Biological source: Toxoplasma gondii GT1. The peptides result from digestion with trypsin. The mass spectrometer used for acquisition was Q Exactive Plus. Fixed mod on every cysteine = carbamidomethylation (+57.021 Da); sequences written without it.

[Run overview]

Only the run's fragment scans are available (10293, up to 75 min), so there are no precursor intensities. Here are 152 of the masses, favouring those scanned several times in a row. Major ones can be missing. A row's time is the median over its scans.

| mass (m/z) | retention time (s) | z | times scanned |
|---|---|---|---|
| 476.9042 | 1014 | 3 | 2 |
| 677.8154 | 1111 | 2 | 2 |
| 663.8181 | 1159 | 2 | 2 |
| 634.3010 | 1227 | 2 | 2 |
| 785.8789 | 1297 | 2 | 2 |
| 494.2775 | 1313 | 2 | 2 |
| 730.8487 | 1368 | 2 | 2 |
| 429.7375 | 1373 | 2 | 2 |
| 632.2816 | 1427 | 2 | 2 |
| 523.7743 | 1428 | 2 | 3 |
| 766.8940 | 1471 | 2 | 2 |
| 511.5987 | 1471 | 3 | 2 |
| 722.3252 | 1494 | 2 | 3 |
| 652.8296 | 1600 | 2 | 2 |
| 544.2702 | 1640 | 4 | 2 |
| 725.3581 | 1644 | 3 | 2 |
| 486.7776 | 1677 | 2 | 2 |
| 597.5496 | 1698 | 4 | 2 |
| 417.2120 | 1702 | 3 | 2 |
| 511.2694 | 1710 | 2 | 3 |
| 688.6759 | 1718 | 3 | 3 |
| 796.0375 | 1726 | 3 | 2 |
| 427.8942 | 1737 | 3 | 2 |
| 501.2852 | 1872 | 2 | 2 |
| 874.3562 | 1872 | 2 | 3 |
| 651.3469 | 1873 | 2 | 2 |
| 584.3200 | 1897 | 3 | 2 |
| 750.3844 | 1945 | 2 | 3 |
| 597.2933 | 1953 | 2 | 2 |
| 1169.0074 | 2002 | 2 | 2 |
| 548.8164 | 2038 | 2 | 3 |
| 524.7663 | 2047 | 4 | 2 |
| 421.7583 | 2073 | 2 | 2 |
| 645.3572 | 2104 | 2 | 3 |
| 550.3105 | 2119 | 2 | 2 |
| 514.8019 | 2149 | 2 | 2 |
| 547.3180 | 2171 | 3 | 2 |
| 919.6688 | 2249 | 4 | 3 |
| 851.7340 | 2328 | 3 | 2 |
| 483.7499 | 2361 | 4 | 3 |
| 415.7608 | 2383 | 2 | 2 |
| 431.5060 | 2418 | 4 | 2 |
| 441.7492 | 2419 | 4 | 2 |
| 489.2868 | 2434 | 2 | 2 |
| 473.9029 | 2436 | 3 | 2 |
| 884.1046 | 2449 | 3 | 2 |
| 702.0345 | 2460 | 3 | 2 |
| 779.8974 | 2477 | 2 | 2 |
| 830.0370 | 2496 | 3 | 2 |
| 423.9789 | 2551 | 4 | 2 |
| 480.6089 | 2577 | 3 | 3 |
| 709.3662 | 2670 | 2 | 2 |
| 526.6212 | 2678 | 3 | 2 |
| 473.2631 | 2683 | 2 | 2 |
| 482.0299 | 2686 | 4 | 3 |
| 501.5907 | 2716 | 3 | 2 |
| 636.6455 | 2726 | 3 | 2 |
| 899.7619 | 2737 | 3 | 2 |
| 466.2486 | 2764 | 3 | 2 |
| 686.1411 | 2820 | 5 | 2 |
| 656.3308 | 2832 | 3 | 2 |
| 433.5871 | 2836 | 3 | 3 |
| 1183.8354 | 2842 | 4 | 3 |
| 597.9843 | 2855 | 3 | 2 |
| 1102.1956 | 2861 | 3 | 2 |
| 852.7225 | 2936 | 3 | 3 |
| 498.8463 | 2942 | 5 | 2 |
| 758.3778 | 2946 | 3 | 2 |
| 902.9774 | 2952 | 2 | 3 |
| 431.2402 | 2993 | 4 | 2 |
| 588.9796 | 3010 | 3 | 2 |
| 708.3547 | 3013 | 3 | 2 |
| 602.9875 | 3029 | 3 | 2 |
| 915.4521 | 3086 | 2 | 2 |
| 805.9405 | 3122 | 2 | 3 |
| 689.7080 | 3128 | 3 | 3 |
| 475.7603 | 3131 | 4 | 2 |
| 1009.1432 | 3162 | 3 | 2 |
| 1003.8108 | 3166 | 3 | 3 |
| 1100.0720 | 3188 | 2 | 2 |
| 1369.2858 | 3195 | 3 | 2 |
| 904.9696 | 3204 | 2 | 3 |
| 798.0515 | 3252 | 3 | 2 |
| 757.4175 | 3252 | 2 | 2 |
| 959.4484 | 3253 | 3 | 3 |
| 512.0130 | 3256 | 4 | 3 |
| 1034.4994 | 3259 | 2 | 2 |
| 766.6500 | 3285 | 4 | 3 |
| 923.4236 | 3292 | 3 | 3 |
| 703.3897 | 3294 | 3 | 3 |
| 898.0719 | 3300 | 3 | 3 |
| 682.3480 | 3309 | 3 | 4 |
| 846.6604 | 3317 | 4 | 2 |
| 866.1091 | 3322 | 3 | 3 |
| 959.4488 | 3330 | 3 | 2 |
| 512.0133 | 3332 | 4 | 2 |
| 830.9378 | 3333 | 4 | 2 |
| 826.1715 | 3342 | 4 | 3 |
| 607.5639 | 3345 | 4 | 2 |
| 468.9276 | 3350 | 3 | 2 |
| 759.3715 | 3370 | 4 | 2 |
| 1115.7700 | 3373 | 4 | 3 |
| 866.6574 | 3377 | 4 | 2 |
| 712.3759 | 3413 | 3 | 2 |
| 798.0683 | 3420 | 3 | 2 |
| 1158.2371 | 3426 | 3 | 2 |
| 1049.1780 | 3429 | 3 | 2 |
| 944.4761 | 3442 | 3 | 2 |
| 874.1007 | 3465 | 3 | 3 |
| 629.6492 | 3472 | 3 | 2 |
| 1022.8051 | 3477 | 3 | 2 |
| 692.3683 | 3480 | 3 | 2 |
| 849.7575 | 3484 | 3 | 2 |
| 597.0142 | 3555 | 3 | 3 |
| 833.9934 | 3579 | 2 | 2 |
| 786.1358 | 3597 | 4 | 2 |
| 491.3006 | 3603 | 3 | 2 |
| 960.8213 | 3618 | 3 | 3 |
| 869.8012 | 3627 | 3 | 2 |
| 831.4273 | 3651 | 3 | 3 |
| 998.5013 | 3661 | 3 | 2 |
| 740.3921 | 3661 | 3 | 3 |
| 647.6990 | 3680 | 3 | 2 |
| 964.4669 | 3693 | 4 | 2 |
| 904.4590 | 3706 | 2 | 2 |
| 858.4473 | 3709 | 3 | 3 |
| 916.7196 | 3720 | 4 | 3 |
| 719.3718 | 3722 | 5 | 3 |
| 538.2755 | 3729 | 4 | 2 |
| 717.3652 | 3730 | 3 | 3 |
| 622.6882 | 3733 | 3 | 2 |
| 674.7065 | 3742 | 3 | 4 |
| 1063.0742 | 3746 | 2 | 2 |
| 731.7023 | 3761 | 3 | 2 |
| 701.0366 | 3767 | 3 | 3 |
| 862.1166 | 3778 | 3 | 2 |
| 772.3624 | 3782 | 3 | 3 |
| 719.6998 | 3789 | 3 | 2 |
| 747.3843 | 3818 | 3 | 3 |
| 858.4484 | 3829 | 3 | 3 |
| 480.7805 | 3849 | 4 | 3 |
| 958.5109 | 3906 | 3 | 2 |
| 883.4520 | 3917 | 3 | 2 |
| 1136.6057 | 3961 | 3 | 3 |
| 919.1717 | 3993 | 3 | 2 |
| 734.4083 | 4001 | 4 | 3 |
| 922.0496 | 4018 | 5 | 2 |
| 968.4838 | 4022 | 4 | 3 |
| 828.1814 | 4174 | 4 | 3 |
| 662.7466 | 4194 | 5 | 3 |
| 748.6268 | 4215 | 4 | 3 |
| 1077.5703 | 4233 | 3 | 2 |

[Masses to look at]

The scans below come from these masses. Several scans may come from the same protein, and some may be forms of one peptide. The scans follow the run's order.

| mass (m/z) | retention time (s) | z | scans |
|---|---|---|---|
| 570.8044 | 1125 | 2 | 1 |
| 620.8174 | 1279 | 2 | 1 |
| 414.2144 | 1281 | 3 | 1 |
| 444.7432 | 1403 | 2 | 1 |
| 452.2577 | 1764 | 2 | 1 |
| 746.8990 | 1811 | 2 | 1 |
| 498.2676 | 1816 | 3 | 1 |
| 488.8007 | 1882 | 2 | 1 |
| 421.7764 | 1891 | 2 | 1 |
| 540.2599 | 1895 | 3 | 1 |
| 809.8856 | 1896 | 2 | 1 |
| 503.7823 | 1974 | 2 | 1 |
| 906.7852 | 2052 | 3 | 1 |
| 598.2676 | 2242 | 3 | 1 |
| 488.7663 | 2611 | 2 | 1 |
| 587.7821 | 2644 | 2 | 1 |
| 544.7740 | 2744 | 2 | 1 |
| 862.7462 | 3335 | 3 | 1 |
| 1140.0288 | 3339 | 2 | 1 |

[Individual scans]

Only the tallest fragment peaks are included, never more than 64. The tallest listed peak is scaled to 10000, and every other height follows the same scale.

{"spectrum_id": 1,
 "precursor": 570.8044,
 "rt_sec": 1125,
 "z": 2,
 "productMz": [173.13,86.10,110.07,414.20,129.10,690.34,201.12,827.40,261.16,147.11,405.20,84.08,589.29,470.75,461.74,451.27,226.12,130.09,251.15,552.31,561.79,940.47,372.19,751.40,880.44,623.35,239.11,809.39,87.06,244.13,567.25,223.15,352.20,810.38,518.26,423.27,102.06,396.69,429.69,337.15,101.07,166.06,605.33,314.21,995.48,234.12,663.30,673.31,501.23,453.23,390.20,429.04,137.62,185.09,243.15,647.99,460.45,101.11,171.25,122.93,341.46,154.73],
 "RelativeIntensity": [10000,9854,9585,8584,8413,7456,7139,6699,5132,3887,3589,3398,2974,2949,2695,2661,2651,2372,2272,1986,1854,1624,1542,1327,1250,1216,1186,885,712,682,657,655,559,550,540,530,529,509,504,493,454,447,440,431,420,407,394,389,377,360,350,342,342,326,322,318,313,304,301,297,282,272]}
Peaks accounted for:
* 147.11 = y1+
* 261.16 = y2+
* 390.20 = y3+
* 518.26 = y4+
* 589.29 = y5+
* 690.34 = y6+
* 827.40 = y7+
* 414.20 = y7++
* 940.47 = y8+
* 470.75 = y8++
* 201.12 = b2+
* 314.21 = b3+
* 451.27 = b4+
* 552.31 = b5+
* 623.35 = b6+
* 751.40 = b7+
* 129.10 = y1-H2O+
* 130.09 = y1-NH3+
* 243.15 = y2-H2O+
* 244.13 = y2-NH3+
* 372.19 = y3-H2O+
* 501.23 = y4-NH3+
* 673.31 = y6-NH3+
* 809.39 = y7-H2O+
* 810.38 = y7-NH3+
* 405.20 = y7-H2O++
* 461.74 = y8-H2O++
* 605.33 = b6-H2O+
* 173.13 = a2+
* 423.27 = a4+
* 561.79 = precursor-H2O++
* 223.15 = int. IH-CO
* 239.11 = int. HT
* 251.15 = int. IH
* 352.20 = int. IHT
* 84.08 = imm K-NH3
* 86.10 = imm L/I
* 87.06 = imm N
* 101.07 = imm Q
* 101.11 = imm K
* 102.06 = imm E
* 110.07 = imm H
Putative peptide: SLIHTAQENK
Certainty: confident

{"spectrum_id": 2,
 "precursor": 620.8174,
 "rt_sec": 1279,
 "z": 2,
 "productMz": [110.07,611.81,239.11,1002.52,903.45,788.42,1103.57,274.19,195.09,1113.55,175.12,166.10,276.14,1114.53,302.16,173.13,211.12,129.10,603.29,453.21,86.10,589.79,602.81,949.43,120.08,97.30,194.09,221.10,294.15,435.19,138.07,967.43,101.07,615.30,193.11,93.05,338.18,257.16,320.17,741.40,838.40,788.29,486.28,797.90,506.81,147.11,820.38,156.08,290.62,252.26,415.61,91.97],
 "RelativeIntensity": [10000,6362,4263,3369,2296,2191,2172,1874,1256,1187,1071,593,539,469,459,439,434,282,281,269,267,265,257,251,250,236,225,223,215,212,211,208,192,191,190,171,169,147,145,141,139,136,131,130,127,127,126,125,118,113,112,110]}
Peaks accounted for:
* 175.12 = y1+
* 274.19 = y2+
* 788.42 = y7+
* 903.45 = y8+
* 1002.52 = y9+
* 1103.57 = y10+
* 239.11 = b2+
* 338.18 = b3+
* 453.21 = b4+
* 838.40 = b8+
* 967.43 = b9+
* 257.16 = y2-NH3+
* 221.10 = b2-H2O+
* 320.17 = b3-H2O+
* 435.19 = b4-H2O+
* 820.38 = b8-H2O+
* 949.43 = b9-H2O+
* 211.12 = a2+
* 611.81 = precursor-H2O++
* 101.07 = imm Q
* 110.07 = imm H
Putative peptide: HTVDGTQVEVR
Certainty: confident

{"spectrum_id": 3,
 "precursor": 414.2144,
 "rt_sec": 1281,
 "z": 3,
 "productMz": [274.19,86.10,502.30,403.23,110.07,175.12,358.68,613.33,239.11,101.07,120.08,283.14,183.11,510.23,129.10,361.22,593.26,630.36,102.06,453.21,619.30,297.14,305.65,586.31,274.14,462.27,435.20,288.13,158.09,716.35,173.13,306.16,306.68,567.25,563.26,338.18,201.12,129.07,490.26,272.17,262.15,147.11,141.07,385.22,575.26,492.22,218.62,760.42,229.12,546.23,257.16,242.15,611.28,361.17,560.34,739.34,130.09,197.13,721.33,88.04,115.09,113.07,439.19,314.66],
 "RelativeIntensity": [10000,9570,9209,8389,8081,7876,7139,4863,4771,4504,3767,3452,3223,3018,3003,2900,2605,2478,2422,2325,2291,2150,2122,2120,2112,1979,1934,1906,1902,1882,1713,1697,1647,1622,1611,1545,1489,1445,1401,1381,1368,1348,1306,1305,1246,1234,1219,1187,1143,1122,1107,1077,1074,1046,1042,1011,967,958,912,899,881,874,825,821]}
Same neutral mass as scan 2, at another charge and at about the same time. Shared peaks include scan 2's b2+, b3+, b4+, y1+ and y2+.
Peaks accounted for:
* 175.12 = y1+
* 274.19 = y2+
* 403.23 = y3+
* 502.30 = y4+
* 630.36 = y5+
* 239.11 = b2+
* 338.18 = b3+
* 453.21 = b4+
* 510.23 = b5+
* 611.28 = b6+
* 739.34 = b7+
* 158.09 = y1-NH3+
* 257.16 = y2-NH3+
* 385.22 = y3-H2O+
* 613.33 = y5-NH3+
* 306.68 = y5-H2O++
* 435.20 = b4-H2O+
* 492.22 = b5-H2O+
* 593.26 = b6-H2O+
* 297.14 = b6-H2O++
* 721.33 = b7-H2O+
* 361.17 = b7-H2O++
* 173.13 = int. TV-CO
* 183.11 = int. TV-H2O
* 201.12 = int. TV
* 229.12 = int. VE
* 88.04 = imm D
* 101.07 = imm Q
* 102.06 = imm E
* 110.07 = imm H
Putative peptide: HTVDGTQVEVR
Certainty: confident

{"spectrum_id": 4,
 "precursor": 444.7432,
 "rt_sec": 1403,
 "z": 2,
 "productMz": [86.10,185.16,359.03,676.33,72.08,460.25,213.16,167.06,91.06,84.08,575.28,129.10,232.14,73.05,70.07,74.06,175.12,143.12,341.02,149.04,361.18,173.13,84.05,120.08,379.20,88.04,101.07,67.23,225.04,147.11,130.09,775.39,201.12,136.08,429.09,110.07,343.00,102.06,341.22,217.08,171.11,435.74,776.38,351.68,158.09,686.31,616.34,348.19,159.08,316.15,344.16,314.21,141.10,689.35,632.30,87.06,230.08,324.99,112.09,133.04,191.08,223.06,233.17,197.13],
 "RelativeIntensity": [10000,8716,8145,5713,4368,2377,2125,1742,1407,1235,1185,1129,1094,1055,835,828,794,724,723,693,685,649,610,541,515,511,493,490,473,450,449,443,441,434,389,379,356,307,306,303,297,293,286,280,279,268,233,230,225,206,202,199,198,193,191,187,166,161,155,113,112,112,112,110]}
Peaks accounted for:
* 175.12 = y1+
* 232.14 = y2+
* 361.18 = y3+
* 460.25 = y4+
* 575.28 = y5+
* 676.33 = y6+
* 775.39 = y7+
* 213.16 = b2+
* 314.21 = b3+
* 158.09 = y1-NH3+
* 344.16 = y3-NH3+
* 379.20 = y7-H2O++
* 185.16 = a2+
* 435.74 = precursor-H2O++
* 173.13 = int. VT-CO
* 201.12 = int. VT
* 217.08 = int. TD
* 316.15 = int. VTD
* 72.08 = imm V
* 74.06 = imm T
* 84.05 = imm E-H2O
* 86.10 = imm L/I
* 88.04 = imm D
* 102.06 = imm E
* 112.09 = imm R-NH3
Putative peptide: LVTDVEGR
Certainty: confident

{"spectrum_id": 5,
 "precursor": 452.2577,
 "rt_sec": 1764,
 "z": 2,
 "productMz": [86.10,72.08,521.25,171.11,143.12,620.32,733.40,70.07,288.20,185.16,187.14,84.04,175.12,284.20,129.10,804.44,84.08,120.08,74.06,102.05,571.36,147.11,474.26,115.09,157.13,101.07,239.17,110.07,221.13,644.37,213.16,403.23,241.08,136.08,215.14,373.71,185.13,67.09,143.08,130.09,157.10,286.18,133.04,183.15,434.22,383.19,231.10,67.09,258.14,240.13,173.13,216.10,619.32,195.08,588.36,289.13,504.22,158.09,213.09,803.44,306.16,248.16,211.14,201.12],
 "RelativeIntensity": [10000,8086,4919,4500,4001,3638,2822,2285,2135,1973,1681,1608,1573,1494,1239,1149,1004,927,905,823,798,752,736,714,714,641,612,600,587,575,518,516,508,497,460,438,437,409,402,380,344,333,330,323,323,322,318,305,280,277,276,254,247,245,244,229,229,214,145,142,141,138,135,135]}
Peaks accounted for:
* 175.12 = y1+
* 306.16 = y2+
* 434.22 = y3+
* 521.25 = y4+
* 620.32 = y5+
* 733.40 = y6+
* 804.44 = y7+
* 171.11 = b2+
* 284.20 = b3+
* 158.09 = y1-NH3+
* 289.13 = y2-NH3+
* 504.22 = y4-NH3+
* 143.12 = a2+
* 157.13 = int. AL-CO
* 185.13 = int. AL
* 185.16 = int. LV-CO
* 213.16 = int. LV
* 216.10 = int. SQ
* 72.08 = imm V
* 84.04 = imm Q-NH3
* 86.10 = imm L/I
* 101.07 = imm Q
Putative peptide: VALVSQMR
Certainty: confident

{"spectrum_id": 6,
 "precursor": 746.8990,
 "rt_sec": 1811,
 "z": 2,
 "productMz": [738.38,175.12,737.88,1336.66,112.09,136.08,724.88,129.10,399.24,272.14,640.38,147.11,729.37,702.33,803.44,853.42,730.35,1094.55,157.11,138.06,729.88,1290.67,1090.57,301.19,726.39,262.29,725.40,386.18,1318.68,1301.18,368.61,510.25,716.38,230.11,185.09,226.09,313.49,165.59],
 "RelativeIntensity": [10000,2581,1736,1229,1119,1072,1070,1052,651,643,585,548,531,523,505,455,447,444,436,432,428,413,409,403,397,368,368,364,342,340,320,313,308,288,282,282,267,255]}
Peaks accounted for:
* 175.12 = y1+
* 853.42 = y7+
* 1094.55 = y9+
* 1336.66 = y11+
* 399.24 = b3+
* 640.38 = b5+
* 803.44 = b6+
* 1090.57 = b9+
* 1318.68 = b11+
* 157.11 = y1-H2O+
* 272.14 = y2-NH3+
* 386.18 = y3-NH3+
* 1290.67 = a11+
* 737.88 = precursor-H2O++
* 738.38 = precursor-NH3++
* 112.09 = imm R-NH3
* 136.08 = imm Y
Putative peptide: RLEQLYSTVNNR
Certainty: confident

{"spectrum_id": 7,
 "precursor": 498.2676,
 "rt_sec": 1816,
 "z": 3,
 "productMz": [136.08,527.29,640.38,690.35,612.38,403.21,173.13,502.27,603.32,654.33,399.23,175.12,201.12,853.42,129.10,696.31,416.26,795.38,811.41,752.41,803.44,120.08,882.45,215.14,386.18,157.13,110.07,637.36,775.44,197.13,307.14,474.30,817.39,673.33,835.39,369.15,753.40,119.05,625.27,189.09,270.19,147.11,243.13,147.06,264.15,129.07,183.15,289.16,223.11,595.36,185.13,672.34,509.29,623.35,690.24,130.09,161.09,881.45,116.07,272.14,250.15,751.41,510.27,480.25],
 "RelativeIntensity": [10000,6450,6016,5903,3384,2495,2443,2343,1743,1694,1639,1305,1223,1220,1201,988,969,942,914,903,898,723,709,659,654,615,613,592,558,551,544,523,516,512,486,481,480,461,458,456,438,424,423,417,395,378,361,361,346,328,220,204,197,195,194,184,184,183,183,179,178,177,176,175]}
The same neutral mass as scan 6, in a different charge state and at about the same time. Recurring here: that scan's b3+, b5+, b6+, y1+ and y7+.
Peaks accounted for:
* 175.12 = y1+
* 289.16 = y2+
* 403.21 = y3+
* 502.27 = y4+
* 603.32 = y5+
* 690.35 = y6+
* 853.42 = y7+
* 270.19 = b2+
* 399.23 = b3+
* 527.29 = b4+
* 264.15 = b4++
* 640.38 = b5+
* 803.44 = b6+
* 272.14 = y2-NH3+
* 386.18 = y3-NH3+
* 672.34 = y6-H2O+
* 673.33 = y6-NH3+
* 509.29 = b4-H2O+
* 510.27 = b4-NH3+
* 623.35 = b5-NH3+
* 612.38 = a5+
* 161.09 = int. ST-CO
* 173.13 = int. TV-CO
* 189.09 = int. ST
* 201.12 = int. TV
* 215.14 = int. LE-CO
* 243.13 = int. LE
* 136.08 = imm Y
Putative peptide: RLEQLYSTVNNR
Certainty: confident

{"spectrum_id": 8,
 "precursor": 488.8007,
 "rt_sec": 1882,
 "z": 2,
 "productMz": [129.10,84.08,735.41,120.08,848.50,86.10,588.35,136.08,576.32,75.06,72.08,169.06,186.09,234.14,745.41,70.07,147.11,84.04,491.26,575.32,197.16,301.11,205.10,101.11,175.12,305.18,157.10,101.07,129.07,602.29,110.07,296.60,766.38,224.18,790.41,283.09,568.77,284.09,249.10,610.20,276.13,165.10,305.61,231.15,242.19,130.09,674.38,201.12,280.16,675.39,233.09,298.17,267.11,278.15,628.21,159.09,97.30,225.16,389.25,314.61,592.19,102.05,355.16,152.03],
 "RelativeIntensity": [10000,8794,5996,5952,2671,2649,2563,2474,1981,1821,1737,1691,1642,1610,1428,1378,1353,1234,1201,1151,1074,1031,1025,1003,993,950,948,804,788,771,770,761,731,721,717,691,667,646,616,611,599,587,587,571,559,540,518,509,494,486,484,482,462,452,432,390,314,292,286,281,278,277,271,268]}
Peaks accounted for:
* 175.12 = y1+
* 588.35 = y6+
* 735.41 = y7+
* 848.50 = y8+
* 242.19 = b2+
* 389.25 = b3+
* 224.18 = b2-H2O+
* 225.16 = b2-NH3+
* 101.11 = a1+
* 72.08 = imm V
* 84.08 = imm K-NH3
* 86.10 = imm L/I
* 120.08 = imm F
Putative peptide: KLFVGGLSR
Certainty: confident

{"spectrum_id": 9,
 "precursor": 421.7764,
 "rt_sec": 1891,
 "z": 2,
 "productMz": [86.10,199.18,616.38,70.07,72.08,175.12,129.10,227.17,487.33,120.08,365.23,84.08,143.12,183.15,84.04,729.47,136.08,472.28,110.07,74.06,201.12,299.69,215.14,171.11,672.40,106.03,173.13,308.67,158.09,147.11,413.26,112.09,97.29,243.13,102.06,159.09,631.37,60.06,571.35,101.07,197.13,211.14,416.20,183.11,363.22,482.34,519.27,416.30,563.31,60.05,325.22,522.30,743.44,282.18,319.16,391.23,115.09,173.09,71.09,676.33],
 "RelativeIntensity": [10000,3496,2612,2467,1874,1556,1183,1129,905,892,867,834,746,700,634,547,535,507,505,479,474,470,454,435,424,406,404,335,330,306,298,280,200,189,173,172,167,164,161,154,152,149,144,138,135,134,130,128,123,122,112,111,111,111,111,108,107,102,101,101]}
Peaks accounted for:
* 175.12 = y1+
* 487.33 = y4+
* 616.38 = y5+
* 729.47 = y6+
* 365.23 = y6++
* 227.17 = b2+
* 158.09 = y1-NH3+
* 299.69 = y5-H2O++
* 199.18 = a2+
* 413.26 = precursor-NH3++
* 215.14 = int. LE-CO
* 243.13 = int. LE
* 84.04 = imm E-H2O
* 84.08 = imm K-NH3
* 86.10 = imm L/I
* 102.06 = imm E
* 112.09 = imm R-NH3
Putative peptide: ILEKLAR
Certainty: possible

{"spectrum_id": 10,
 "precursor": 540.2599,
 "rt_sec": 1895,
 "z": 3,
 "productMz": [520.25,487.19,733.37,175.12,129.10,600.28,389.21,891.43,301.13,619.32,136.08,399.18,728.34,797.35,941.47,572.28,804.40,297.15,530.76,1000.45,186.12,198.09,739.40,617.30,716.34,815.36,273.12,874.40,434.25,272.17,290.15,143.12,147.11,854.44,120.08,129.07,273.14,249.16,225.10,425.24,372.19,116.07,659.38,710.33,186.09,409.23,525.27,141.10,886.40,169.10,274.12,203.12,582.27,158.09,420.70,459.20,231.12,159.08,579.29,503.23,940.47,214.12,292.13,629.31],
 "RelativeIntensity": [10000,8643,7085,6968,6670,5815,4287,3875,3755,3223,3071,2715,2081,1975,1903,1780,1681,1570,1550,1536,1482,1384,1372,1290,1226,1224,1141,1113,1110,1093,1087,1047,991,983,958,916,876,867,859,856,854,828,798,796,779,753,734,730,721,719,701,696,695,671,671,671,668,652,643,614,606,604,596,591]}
Peaks accounted for:
* 175.12 = y1+
* 290.15 = y2+
* 389.21 = y3+
* 520.25 = y4+
* 619.32 = y5+
* 733.37 = y6+
* 804.40 = y7+
* 891.43 = y8+
* 301.13 = b2+
* 487.19 = b4+
* 600.28 = b5+
* 728.34 = b6+
* 815.36 = b7+
* 886.40 = b8+
* 1000.45 = b9+
* 158.09 = y1-NH3+
* 273.12 = y2-NH3+
* 372.19 = y3-NH3+
* 503.23 = y4-NH3+
* 716.34 = y6-NH3+
* 874.40 = y8-NH3+
* 582.27 = b5-H2O+
* 710.33 = b6-H2O+
* 797.35 = b7-H2O+
* 399.18 = b7-H2O++
* 273.14 = a2+
* 459.20 = a4+
* 572.28 = a5+
* 159.08 = int. SA
* 186.09 = int. AN
* 186.12 = int. NV-CO
* 203.12 = int. VM-CO
* 214.12 = int. NV
* 231.12 = int. VM
* 136.08 = imm Y
Putative peptide: HYGEIQSANVMVDR
Certainty: confident

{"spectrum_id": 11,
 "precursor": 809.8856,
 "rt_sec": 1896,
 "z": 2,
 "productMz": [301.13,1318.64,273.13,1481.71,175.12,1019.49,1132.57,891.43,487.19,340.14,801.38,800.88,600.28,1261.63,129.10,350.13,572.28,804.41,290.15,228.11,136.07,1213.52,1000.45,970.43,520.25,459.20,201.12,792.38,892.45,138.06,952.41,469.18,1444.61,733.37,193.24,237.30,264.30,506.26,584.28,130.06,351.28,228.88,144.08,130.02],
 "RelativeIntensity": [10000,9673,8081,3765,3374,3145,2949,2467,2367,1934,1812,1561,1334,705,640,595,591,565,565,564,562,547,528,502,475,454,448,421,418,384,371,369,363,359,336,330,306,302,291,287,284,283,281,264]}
Same neutral mass as scan 10, at another charge and at about the same time. Shared peaks include scan 10's b5+, b9+, y1+, y2+, y4+, y6+, y7+ and y8+.
Peaks accounted for:
* 175.12 = y1+
* 290.15 = y2+
* 520.25 = y4+
* 733.37 = y6+
* 804.41 = y7+
* 891.43 = y8+
* 1019.49 = y9+
* 1132.57 = y10+
* 1261.63 = y11+
* 1318.64 = y12+
* 1481.71 = y13+
* 301.13 = b2+
* 487.19 = b4+
* 600.28 = b5+
* 1000.45 = b9+
* 340.14 = b3-H2O+
* 469.18 = b4-H2O+
* 1213.52 = b11-NH3+
* 273.13 = a2+
* 459.20 = a4+
* 572.28 = a5+
* 800.88 = precursor-H2O++
* 801.38 = precursor-NH3++
* 350.13 = int. YGE
* 136.07 = imm Y
Putative peptide: HYGEIQSANVMVDR
Certainty: confident

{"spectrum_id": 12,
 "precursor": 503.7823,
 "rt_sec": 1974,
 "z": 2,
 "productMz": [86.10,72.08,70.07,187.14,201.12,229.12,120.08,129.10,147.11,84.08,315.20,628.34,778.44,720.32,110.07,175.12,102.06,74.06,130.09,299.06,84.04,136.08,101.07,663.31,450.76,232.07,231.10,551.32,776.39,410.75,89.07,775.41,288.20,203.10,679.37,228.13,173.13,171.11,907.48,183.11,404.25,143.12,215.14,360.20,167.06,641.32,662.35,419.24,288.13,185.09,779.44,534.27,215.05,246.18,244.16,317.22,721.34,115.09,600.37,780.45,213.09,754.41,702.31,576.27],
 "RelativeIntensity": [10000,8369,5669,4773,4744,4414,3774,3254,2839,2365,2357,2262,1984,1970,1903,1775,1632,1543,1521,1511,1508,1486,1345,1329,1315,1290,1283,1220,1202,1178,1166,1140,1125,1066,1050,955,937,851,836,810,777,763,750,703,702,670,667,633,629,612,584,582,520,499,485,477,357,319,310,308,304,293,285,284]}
Peaks accounted for:
* 147.11 = y1+
* 246.18 = y2+
* 317.22 = y3+
* 404.25 = y4+
* 551.32 = y5+
* 679.37 = y6+
* 778.44 = y7+
* 907.48 = y8+
* 229.12 = b2+
* 129.10 = y1-H2O+
* 130.09 = y1-NH3+
* 662.35 = y6-NH3+
* 201.12 = a2+
* 72.08 = imm V
* 84.04 = imm E-H2O
* 84.08 = imm K-NH3
* 101.07 = imm Q
* 102.06 = imm E
* 120.08 = imm F
Putative peptide: VEVQFSAVK
Certainty: confident

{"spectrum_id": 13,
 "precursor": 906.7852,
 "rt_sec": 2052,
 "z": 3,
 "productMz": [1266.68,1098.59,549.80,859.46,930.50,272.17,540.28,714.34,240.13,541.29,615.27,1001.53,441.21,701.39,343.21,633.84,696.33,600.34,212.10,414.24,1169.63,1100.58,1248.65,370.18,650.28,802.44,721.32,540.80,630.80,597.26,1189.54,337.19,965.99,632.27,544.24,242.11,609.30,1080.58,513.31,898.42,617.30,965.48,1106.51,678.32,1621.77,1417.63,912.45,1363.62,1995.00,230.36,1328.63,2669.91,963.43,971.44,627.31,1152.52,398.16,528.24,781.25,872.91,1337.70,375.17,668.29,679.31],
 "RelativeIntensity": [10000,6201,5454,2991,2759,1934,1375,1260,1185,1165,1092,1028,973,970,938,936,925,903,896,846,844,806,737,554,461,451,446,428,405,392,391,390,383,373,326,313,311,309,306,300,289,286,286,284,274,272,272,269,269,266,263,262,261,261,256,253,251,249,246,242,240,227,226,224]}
Peaks accounted for:
* 272.17 = y2+
* 343.21 = y3+
* 414.24 = y4+
* 513.31 = y5+
* 600.34 = y6+
* 701.39 = y7+
* 802.44 = y8+
* 859.46 = y9+
* 930.50 = y10+
* 1001.53 = y11+
* 1098.59 = y12+
* 549.80 = y12++
* 1169.63 = y13+
* 1266.68 = y14+
* 633.84 = y14++
* 544.24 = b7+
* 615.27 = b8+
* 714.34 = b9+
* 1152.52 = b13+
* 1080.58 = y12-H2O+
* 540.80 = y12-H2O++
* 541.29 = y12-NH3++
* 398.16 = b5-H2O+
* 597.26 = b8-H2O+
* 696.33 = b9-H2O+
* 971.44 = b12-H2O+
* 1363.62 = b16-H2O+
* 240.13 = int. APA
* 242.11 = int. SPG
* 337.19 = int. APAP
* 441.21 = int. PGSGAA
Putative peptide: SSPGSGAAVSTSYAGTAPAPAAGTTSVAAPR
Certainty: confident

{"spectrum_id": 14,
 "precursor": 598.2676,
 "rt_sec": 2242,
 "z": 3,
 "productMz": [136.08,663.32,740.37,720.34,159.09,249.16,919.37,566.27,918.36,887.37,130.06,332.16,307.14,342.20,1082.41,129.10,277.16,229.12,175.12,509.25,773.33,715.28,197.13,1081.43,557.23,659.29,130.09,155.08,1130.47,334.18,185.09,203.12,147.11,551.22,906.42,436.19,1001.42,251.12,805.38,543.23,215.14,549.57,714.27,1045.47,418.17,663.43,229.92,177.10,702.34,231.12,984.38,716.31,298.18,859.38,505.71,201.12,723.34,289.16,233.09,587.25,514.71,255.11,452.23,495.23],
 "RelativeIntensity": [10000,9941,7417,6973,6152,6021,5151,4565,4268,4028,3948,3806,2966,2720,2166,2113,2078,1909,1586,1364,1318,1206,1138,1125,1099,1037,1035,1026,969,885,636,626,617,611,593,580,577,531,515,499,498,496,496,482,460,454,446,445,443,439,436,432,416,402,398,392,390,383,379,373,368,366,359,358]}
Peaks accounted for:
* 175.12 = y1+
* 289.16 = y3+
* 452.23 = y4+
* 509.25 = y5+
* 566.27 = y6+
* 663.32 = y7+
* 332.16 = y7++
* 720.34 = y8+
* 906.42 = y9+
* 659.29 = b6+
* 716.31 = b7+
* 773.33 = b8+
* 887.37 = b9+
* 1130.47 = b11+
* 255.11 = b2-NH3+
* 557.23 = b11-NH3++
* 859.38 = a9+
* 155.08 = int. GP
* 136.08 = imm Y
* 159.09 = imm W
Putative peptide: DRGSGWGGNWGPGGYGGR
Certainty: confident

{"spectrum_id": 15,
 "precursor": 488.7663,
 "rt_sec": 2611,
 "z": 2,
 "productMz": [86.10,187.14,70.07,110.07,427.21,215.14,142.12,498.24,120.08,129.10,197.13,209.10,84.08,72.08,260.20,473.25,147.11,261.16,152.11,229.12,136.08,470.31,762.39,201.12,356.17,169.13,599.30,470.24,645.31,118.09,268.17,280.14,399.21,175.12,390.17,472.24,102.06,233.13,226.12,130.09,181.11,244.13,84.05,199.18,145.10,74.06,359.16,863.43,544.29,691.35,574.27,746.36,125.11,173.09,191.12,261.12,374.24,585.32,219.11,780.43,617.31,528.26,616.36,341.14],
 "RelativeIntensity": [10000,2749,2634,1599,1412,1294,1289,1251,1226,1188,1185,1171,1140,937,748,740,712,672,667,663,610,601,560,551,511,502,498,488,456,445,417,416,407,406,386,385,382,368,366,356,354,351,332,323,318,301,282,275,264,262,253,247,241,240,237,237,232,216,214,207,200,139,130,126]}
Peaks accounted for:
* 118.09 = y1+
* 473.25 = y4+
* 544.29 = y5+
* 691.35 = y6+
* 762.39 = y7+
* 863.43 = y8+
* 215.14 = b2+
* 197.13 = b2-H2O+
* 268.17 = b3-H2O+
* 187.14 = a2+
* 145.10 = int. TA-CO
* 173.09 = int. TA
* 181.11 = int. AH-CO
* 191.12 = int. AF-CO
* 209.10 = int. AH
* 219.11 = int. AF
* 280.14 = int. AHA
* 356.17 = int. FAH
* 427.21 = int. AFAH
* 72.08 = imm V
* 74.06 = imm T
* 86.10 = imm L/I
* 110.07 = imm H
* 120.08 = imm F
Putative peptide: LTAFAHAFV
Certainty: confident
Apparently also in the isolation window: DKDLLPYEIINK (3+), giving y1+ 147.11, b2+ 244.13, y2+ 261.16, b3+ 359.16, b4+ 472.24, b5+ 585.32, y5+ 616.36

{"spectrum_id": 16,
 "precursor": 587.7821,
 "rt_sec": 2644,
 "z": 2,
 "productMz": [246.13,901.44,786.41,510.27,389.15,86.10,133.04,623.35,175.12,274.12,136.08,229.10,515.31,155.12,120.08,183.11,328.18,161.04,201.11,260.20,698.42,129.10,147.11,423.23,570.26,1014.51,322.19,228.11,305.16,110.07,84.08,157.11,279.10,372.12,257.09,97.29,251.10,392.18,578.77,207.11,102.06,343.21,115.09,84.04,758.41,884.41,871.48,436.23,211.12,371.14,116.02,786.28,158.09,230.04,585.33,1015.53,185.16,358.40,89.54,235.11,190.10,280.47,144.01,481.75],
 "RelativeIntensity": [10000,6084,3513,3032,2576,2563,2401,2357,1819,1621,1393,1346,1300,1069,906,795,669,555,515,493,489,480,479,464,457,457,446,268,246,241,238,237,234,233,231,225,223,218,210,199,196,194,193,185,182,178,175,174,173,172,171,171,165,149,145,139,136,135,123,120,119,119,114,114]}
Peaks accounted for:
* 175.12 = y1+
* 322.19 = y2+
* 423.23 = y3+
* 510.27 = y4+
* 623.35 = y5+
* 786.41 = y6+
* 901.44 = y7+
* 274.12 = b2+
* 389.15 = b3+
* 157.11 = y1-H2O+
* 158.09 = y1-NH3+
* 305.16 = y2-NH3+
* 884.41 = y7-NH3+
* 371.14 = b3-H2O+
* 133.04 = a1+
* 246.13 = a2+
* 578.77 = precursor-H2O++
* 251.10 = int. DY-CO
* 279.10 = int. DY
* 392.18 = int. LDY
* 86.10 = imm L/I
* 120.08 = imm F
* 136.08 = imm Y
Putative peptide: CLDYLSTFR
Certainty: confident

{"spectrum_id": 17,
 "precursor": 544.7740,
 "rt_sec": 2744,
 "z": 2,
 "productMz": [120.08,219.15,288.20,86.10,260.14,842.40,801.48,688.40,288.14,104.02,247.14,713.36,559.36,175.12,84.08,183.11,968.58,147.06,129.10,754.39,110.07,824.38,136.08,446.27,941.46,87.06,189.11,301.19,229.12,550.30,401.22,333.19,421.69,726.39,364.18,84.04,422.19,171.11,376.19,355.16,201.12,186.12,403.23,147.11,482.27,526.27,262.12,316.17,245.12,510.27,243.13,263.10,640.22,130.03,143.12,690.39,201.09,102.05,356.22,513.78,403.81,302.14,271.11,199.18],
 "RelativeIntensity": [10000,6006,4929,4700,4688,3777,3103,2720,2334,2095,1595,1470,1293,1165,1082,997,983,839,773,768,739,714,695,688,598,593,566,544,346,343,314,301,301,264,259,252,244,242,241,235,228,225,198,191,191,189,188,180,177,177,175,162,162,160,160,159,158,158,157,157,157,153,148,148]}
Peaks accounted for:
* 175.12 = y1+
* 288.20 = y2+
* 403.23 = y3+
* 550.30 = y4+
* 713.36 = y5+
* 842.40 = y6+
* 941.46 = y7+
* 247.14 = b2+
* 376.19 = b3+
* 219.15 = a2+
* 201.12 = int. VE-CO
* 229.12 = int. VE
* 263.10 = int. FD
* 84.04 = imm E-H2O
* 86.10 = imm L/I
* 102.05 = imm E
* 120.08 = imm F
* 136.08 = imm Y
Putative peptide: FVEYFDLR
Certainty: confident

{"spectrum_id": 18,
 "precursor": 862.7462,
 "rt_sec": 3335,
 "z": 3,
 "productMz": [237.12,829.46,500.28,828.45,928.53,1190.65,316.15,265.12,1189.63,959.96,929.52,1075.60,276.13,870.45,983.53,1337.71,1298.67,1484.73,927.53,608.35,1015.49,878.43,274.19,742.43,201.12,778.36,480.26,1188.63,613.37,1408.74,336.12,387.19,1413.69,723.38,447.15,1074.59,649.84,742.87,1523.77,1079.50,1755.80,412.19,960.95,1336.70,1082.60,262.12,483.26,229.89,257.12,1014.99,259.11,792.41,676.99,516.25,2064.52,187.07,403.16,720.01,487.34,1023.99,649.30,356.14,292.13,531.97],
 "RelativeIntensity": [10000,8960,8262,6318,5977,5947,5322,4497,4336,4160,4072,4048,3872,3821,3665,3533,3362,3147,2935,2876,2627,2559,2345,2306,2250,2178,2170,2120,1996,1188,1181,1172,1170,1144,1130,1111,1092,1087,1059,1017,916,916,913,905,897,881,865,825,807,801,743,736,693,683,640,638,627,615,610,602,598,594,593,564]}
Peaks accounted for:
* 480.26 = y4+
* 608.35 = y5+
* 723.38 = y6+
* 870.45 = y7+
* 983.53 = y8+
* 1082.60 = y9+
* 1298.67 = y11+
* 649.84 = y11++
* 1413.69 = y12+
* 1484.73 = y13+
* 742.87 = y13++
* 792.41 = y14++
* 878.43 = y16++
* 959.96 = y17++
* 1023.99 = y18++
* 265.12 = b2+
* 412.19 = b3+
* 483.26 = y8-H2O++
* 1014.99 = y18-H2O++
* 1015.49 = y18-NH3++
* 1079.50 = y19-NH3++
* 237.12 = a2+
* 336.12 = int. YGD
Putative peptide: TYFQQYGDVADSEVLFDKFTGR
Certainty: confident
Apparently also in the isolation window: SIDAFNFVSQLPEVR (2+), giving b2+ 201.12, y2+ 274.19, b3+ 316.15, b4+ 387.19, y4+ 500.28, y7+ 828.45, y8+ 927.53, y9+ 1074.59, y10+ 1188.63

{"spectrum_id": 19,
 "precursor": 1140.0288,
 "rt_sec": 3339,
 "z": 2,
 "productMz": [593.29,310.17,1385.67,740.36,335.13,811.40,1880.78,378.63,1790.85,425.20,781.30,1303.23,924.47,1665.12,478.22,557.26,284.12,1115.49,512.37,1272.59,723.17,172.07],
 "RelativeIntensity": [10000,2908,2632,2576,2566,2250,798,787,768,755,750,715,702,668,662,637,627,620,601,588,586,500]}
Peaks accounted for:
* 310.17 = y2+
* 425.20 = y3+
* 593.29 = y5+
* 740.36 = y6+
* 811.40 = y7+
* 1385.67 = y12+
* 172.07 = b2+
* 335.13 = b3+
* 781.30 = b7+
* 478.22 = y4-H2O+
* 284.12 = int. PAD
Putative peptide: NGYTDTEINAFEIAFPADYK
Certainty: confident

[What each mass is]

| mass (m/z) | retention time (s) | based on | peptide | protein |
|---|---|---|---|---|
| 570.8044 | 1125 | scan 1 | SLIHTAQENK | Uncharacterized protein (S7V2T0) |
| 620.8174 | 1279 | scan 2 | HTVDGTQVEVR | RNA recognition motif-containing protein (A0A125YIU3) |
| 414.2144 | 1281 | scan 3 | HTVDGTQVEVR | RNA recognition motif-containing protein (A0A125YIU3) |
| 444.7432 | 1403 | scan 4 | LVTDVEGR | Uncharacterized protein (S7V2T0) |
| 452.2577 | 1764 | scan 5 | VALVSQMR | Uncharacterized protein (S7V2T0) |
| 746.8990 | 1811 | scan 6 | RLEQLYSTVNNR | Uncharacterized protein (S7V2T0) |
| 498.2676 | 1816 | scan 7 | RLEQLYSTVNNR | Uncharacterized protein (S7V2T0) |
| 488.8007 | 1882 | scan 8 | KLFVGGLSR | RNA recognition motif-containing protein (A0A125YIU3) |
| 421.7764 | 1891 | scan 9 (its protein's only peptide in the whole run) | ILEKLAR (only a guess) | tRNA splicing endonuclease (S7WJ31), if the peptide is right (rests on one peptide) |
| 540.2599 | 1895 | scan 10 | HYGEIQSANVMVDR | RNA recognition motif-containing protein (A0A125YIU3) |
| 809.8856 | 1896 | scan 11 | HYGEIQSANVMVDR | RNA recognition motif-containing protein (A0A125YIU3) |
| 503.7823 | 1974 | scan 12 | VEVQFSAVK | RNA recognition motif-containing protein (A0A125YNA0) |
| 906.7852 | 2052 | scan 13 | SSPGSGAAVSTSYAGTAPAPAAGTTSVAAPR | RNA recognition motif-containing protein (A0A125YNA0) |
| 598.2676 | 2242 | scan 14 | DRGSGWGGNWGPGGYGGR | RNA recognition motif-containing protein (A0A125YIU3) |
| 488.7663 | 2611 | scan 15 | LTAFAHAFV | Uncharacterized protein (S7V2T0) |
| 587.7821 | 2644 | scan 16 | CLDYLSTFR | Uncharacterized protein (S7V2T0) |
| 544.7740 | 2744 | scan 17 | FVEYFDLR | RNA recognition motif-containing protein (A0A125YNA0) |
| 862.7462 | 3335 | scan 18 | TYFQQYGDVADSEVLFDKFTGR | RNA recognition motif-containing protein (A0A125YIU3) |
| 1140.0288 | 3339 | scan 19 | NGYTDTEINAFEIAFPADYK | Uncharacterized protein (S7V2T0) |

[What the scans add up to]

- Scans 1, 4, 5, 6, 7, 15, 16 and 19: 7 peptides of Uncharacterized protein (TGGT1_231410, S7V2T0). These scans cover residues 141-148, 183-202, 302-311, 331-339, 351-358, 508-519 and 563-571 of its 571 residues.
- Scans 2, 3, 8, 10, 11, 14 and 18: 5 peptides of RNA recognition motif-containing protein (TGGT1_264610, A0A125YIU3). These scans cover residues 124-132, 141-162, 185-195, 238-251 and 297-314 of its 430 residues.
- Scans 12, 13 and 17: 3 peptides of RNA recognition motif-containing protein (TGGT1_223930, A0A125YNA0). These scans cover residues 131-139, 197-204 and 351-381 of its 382 residues.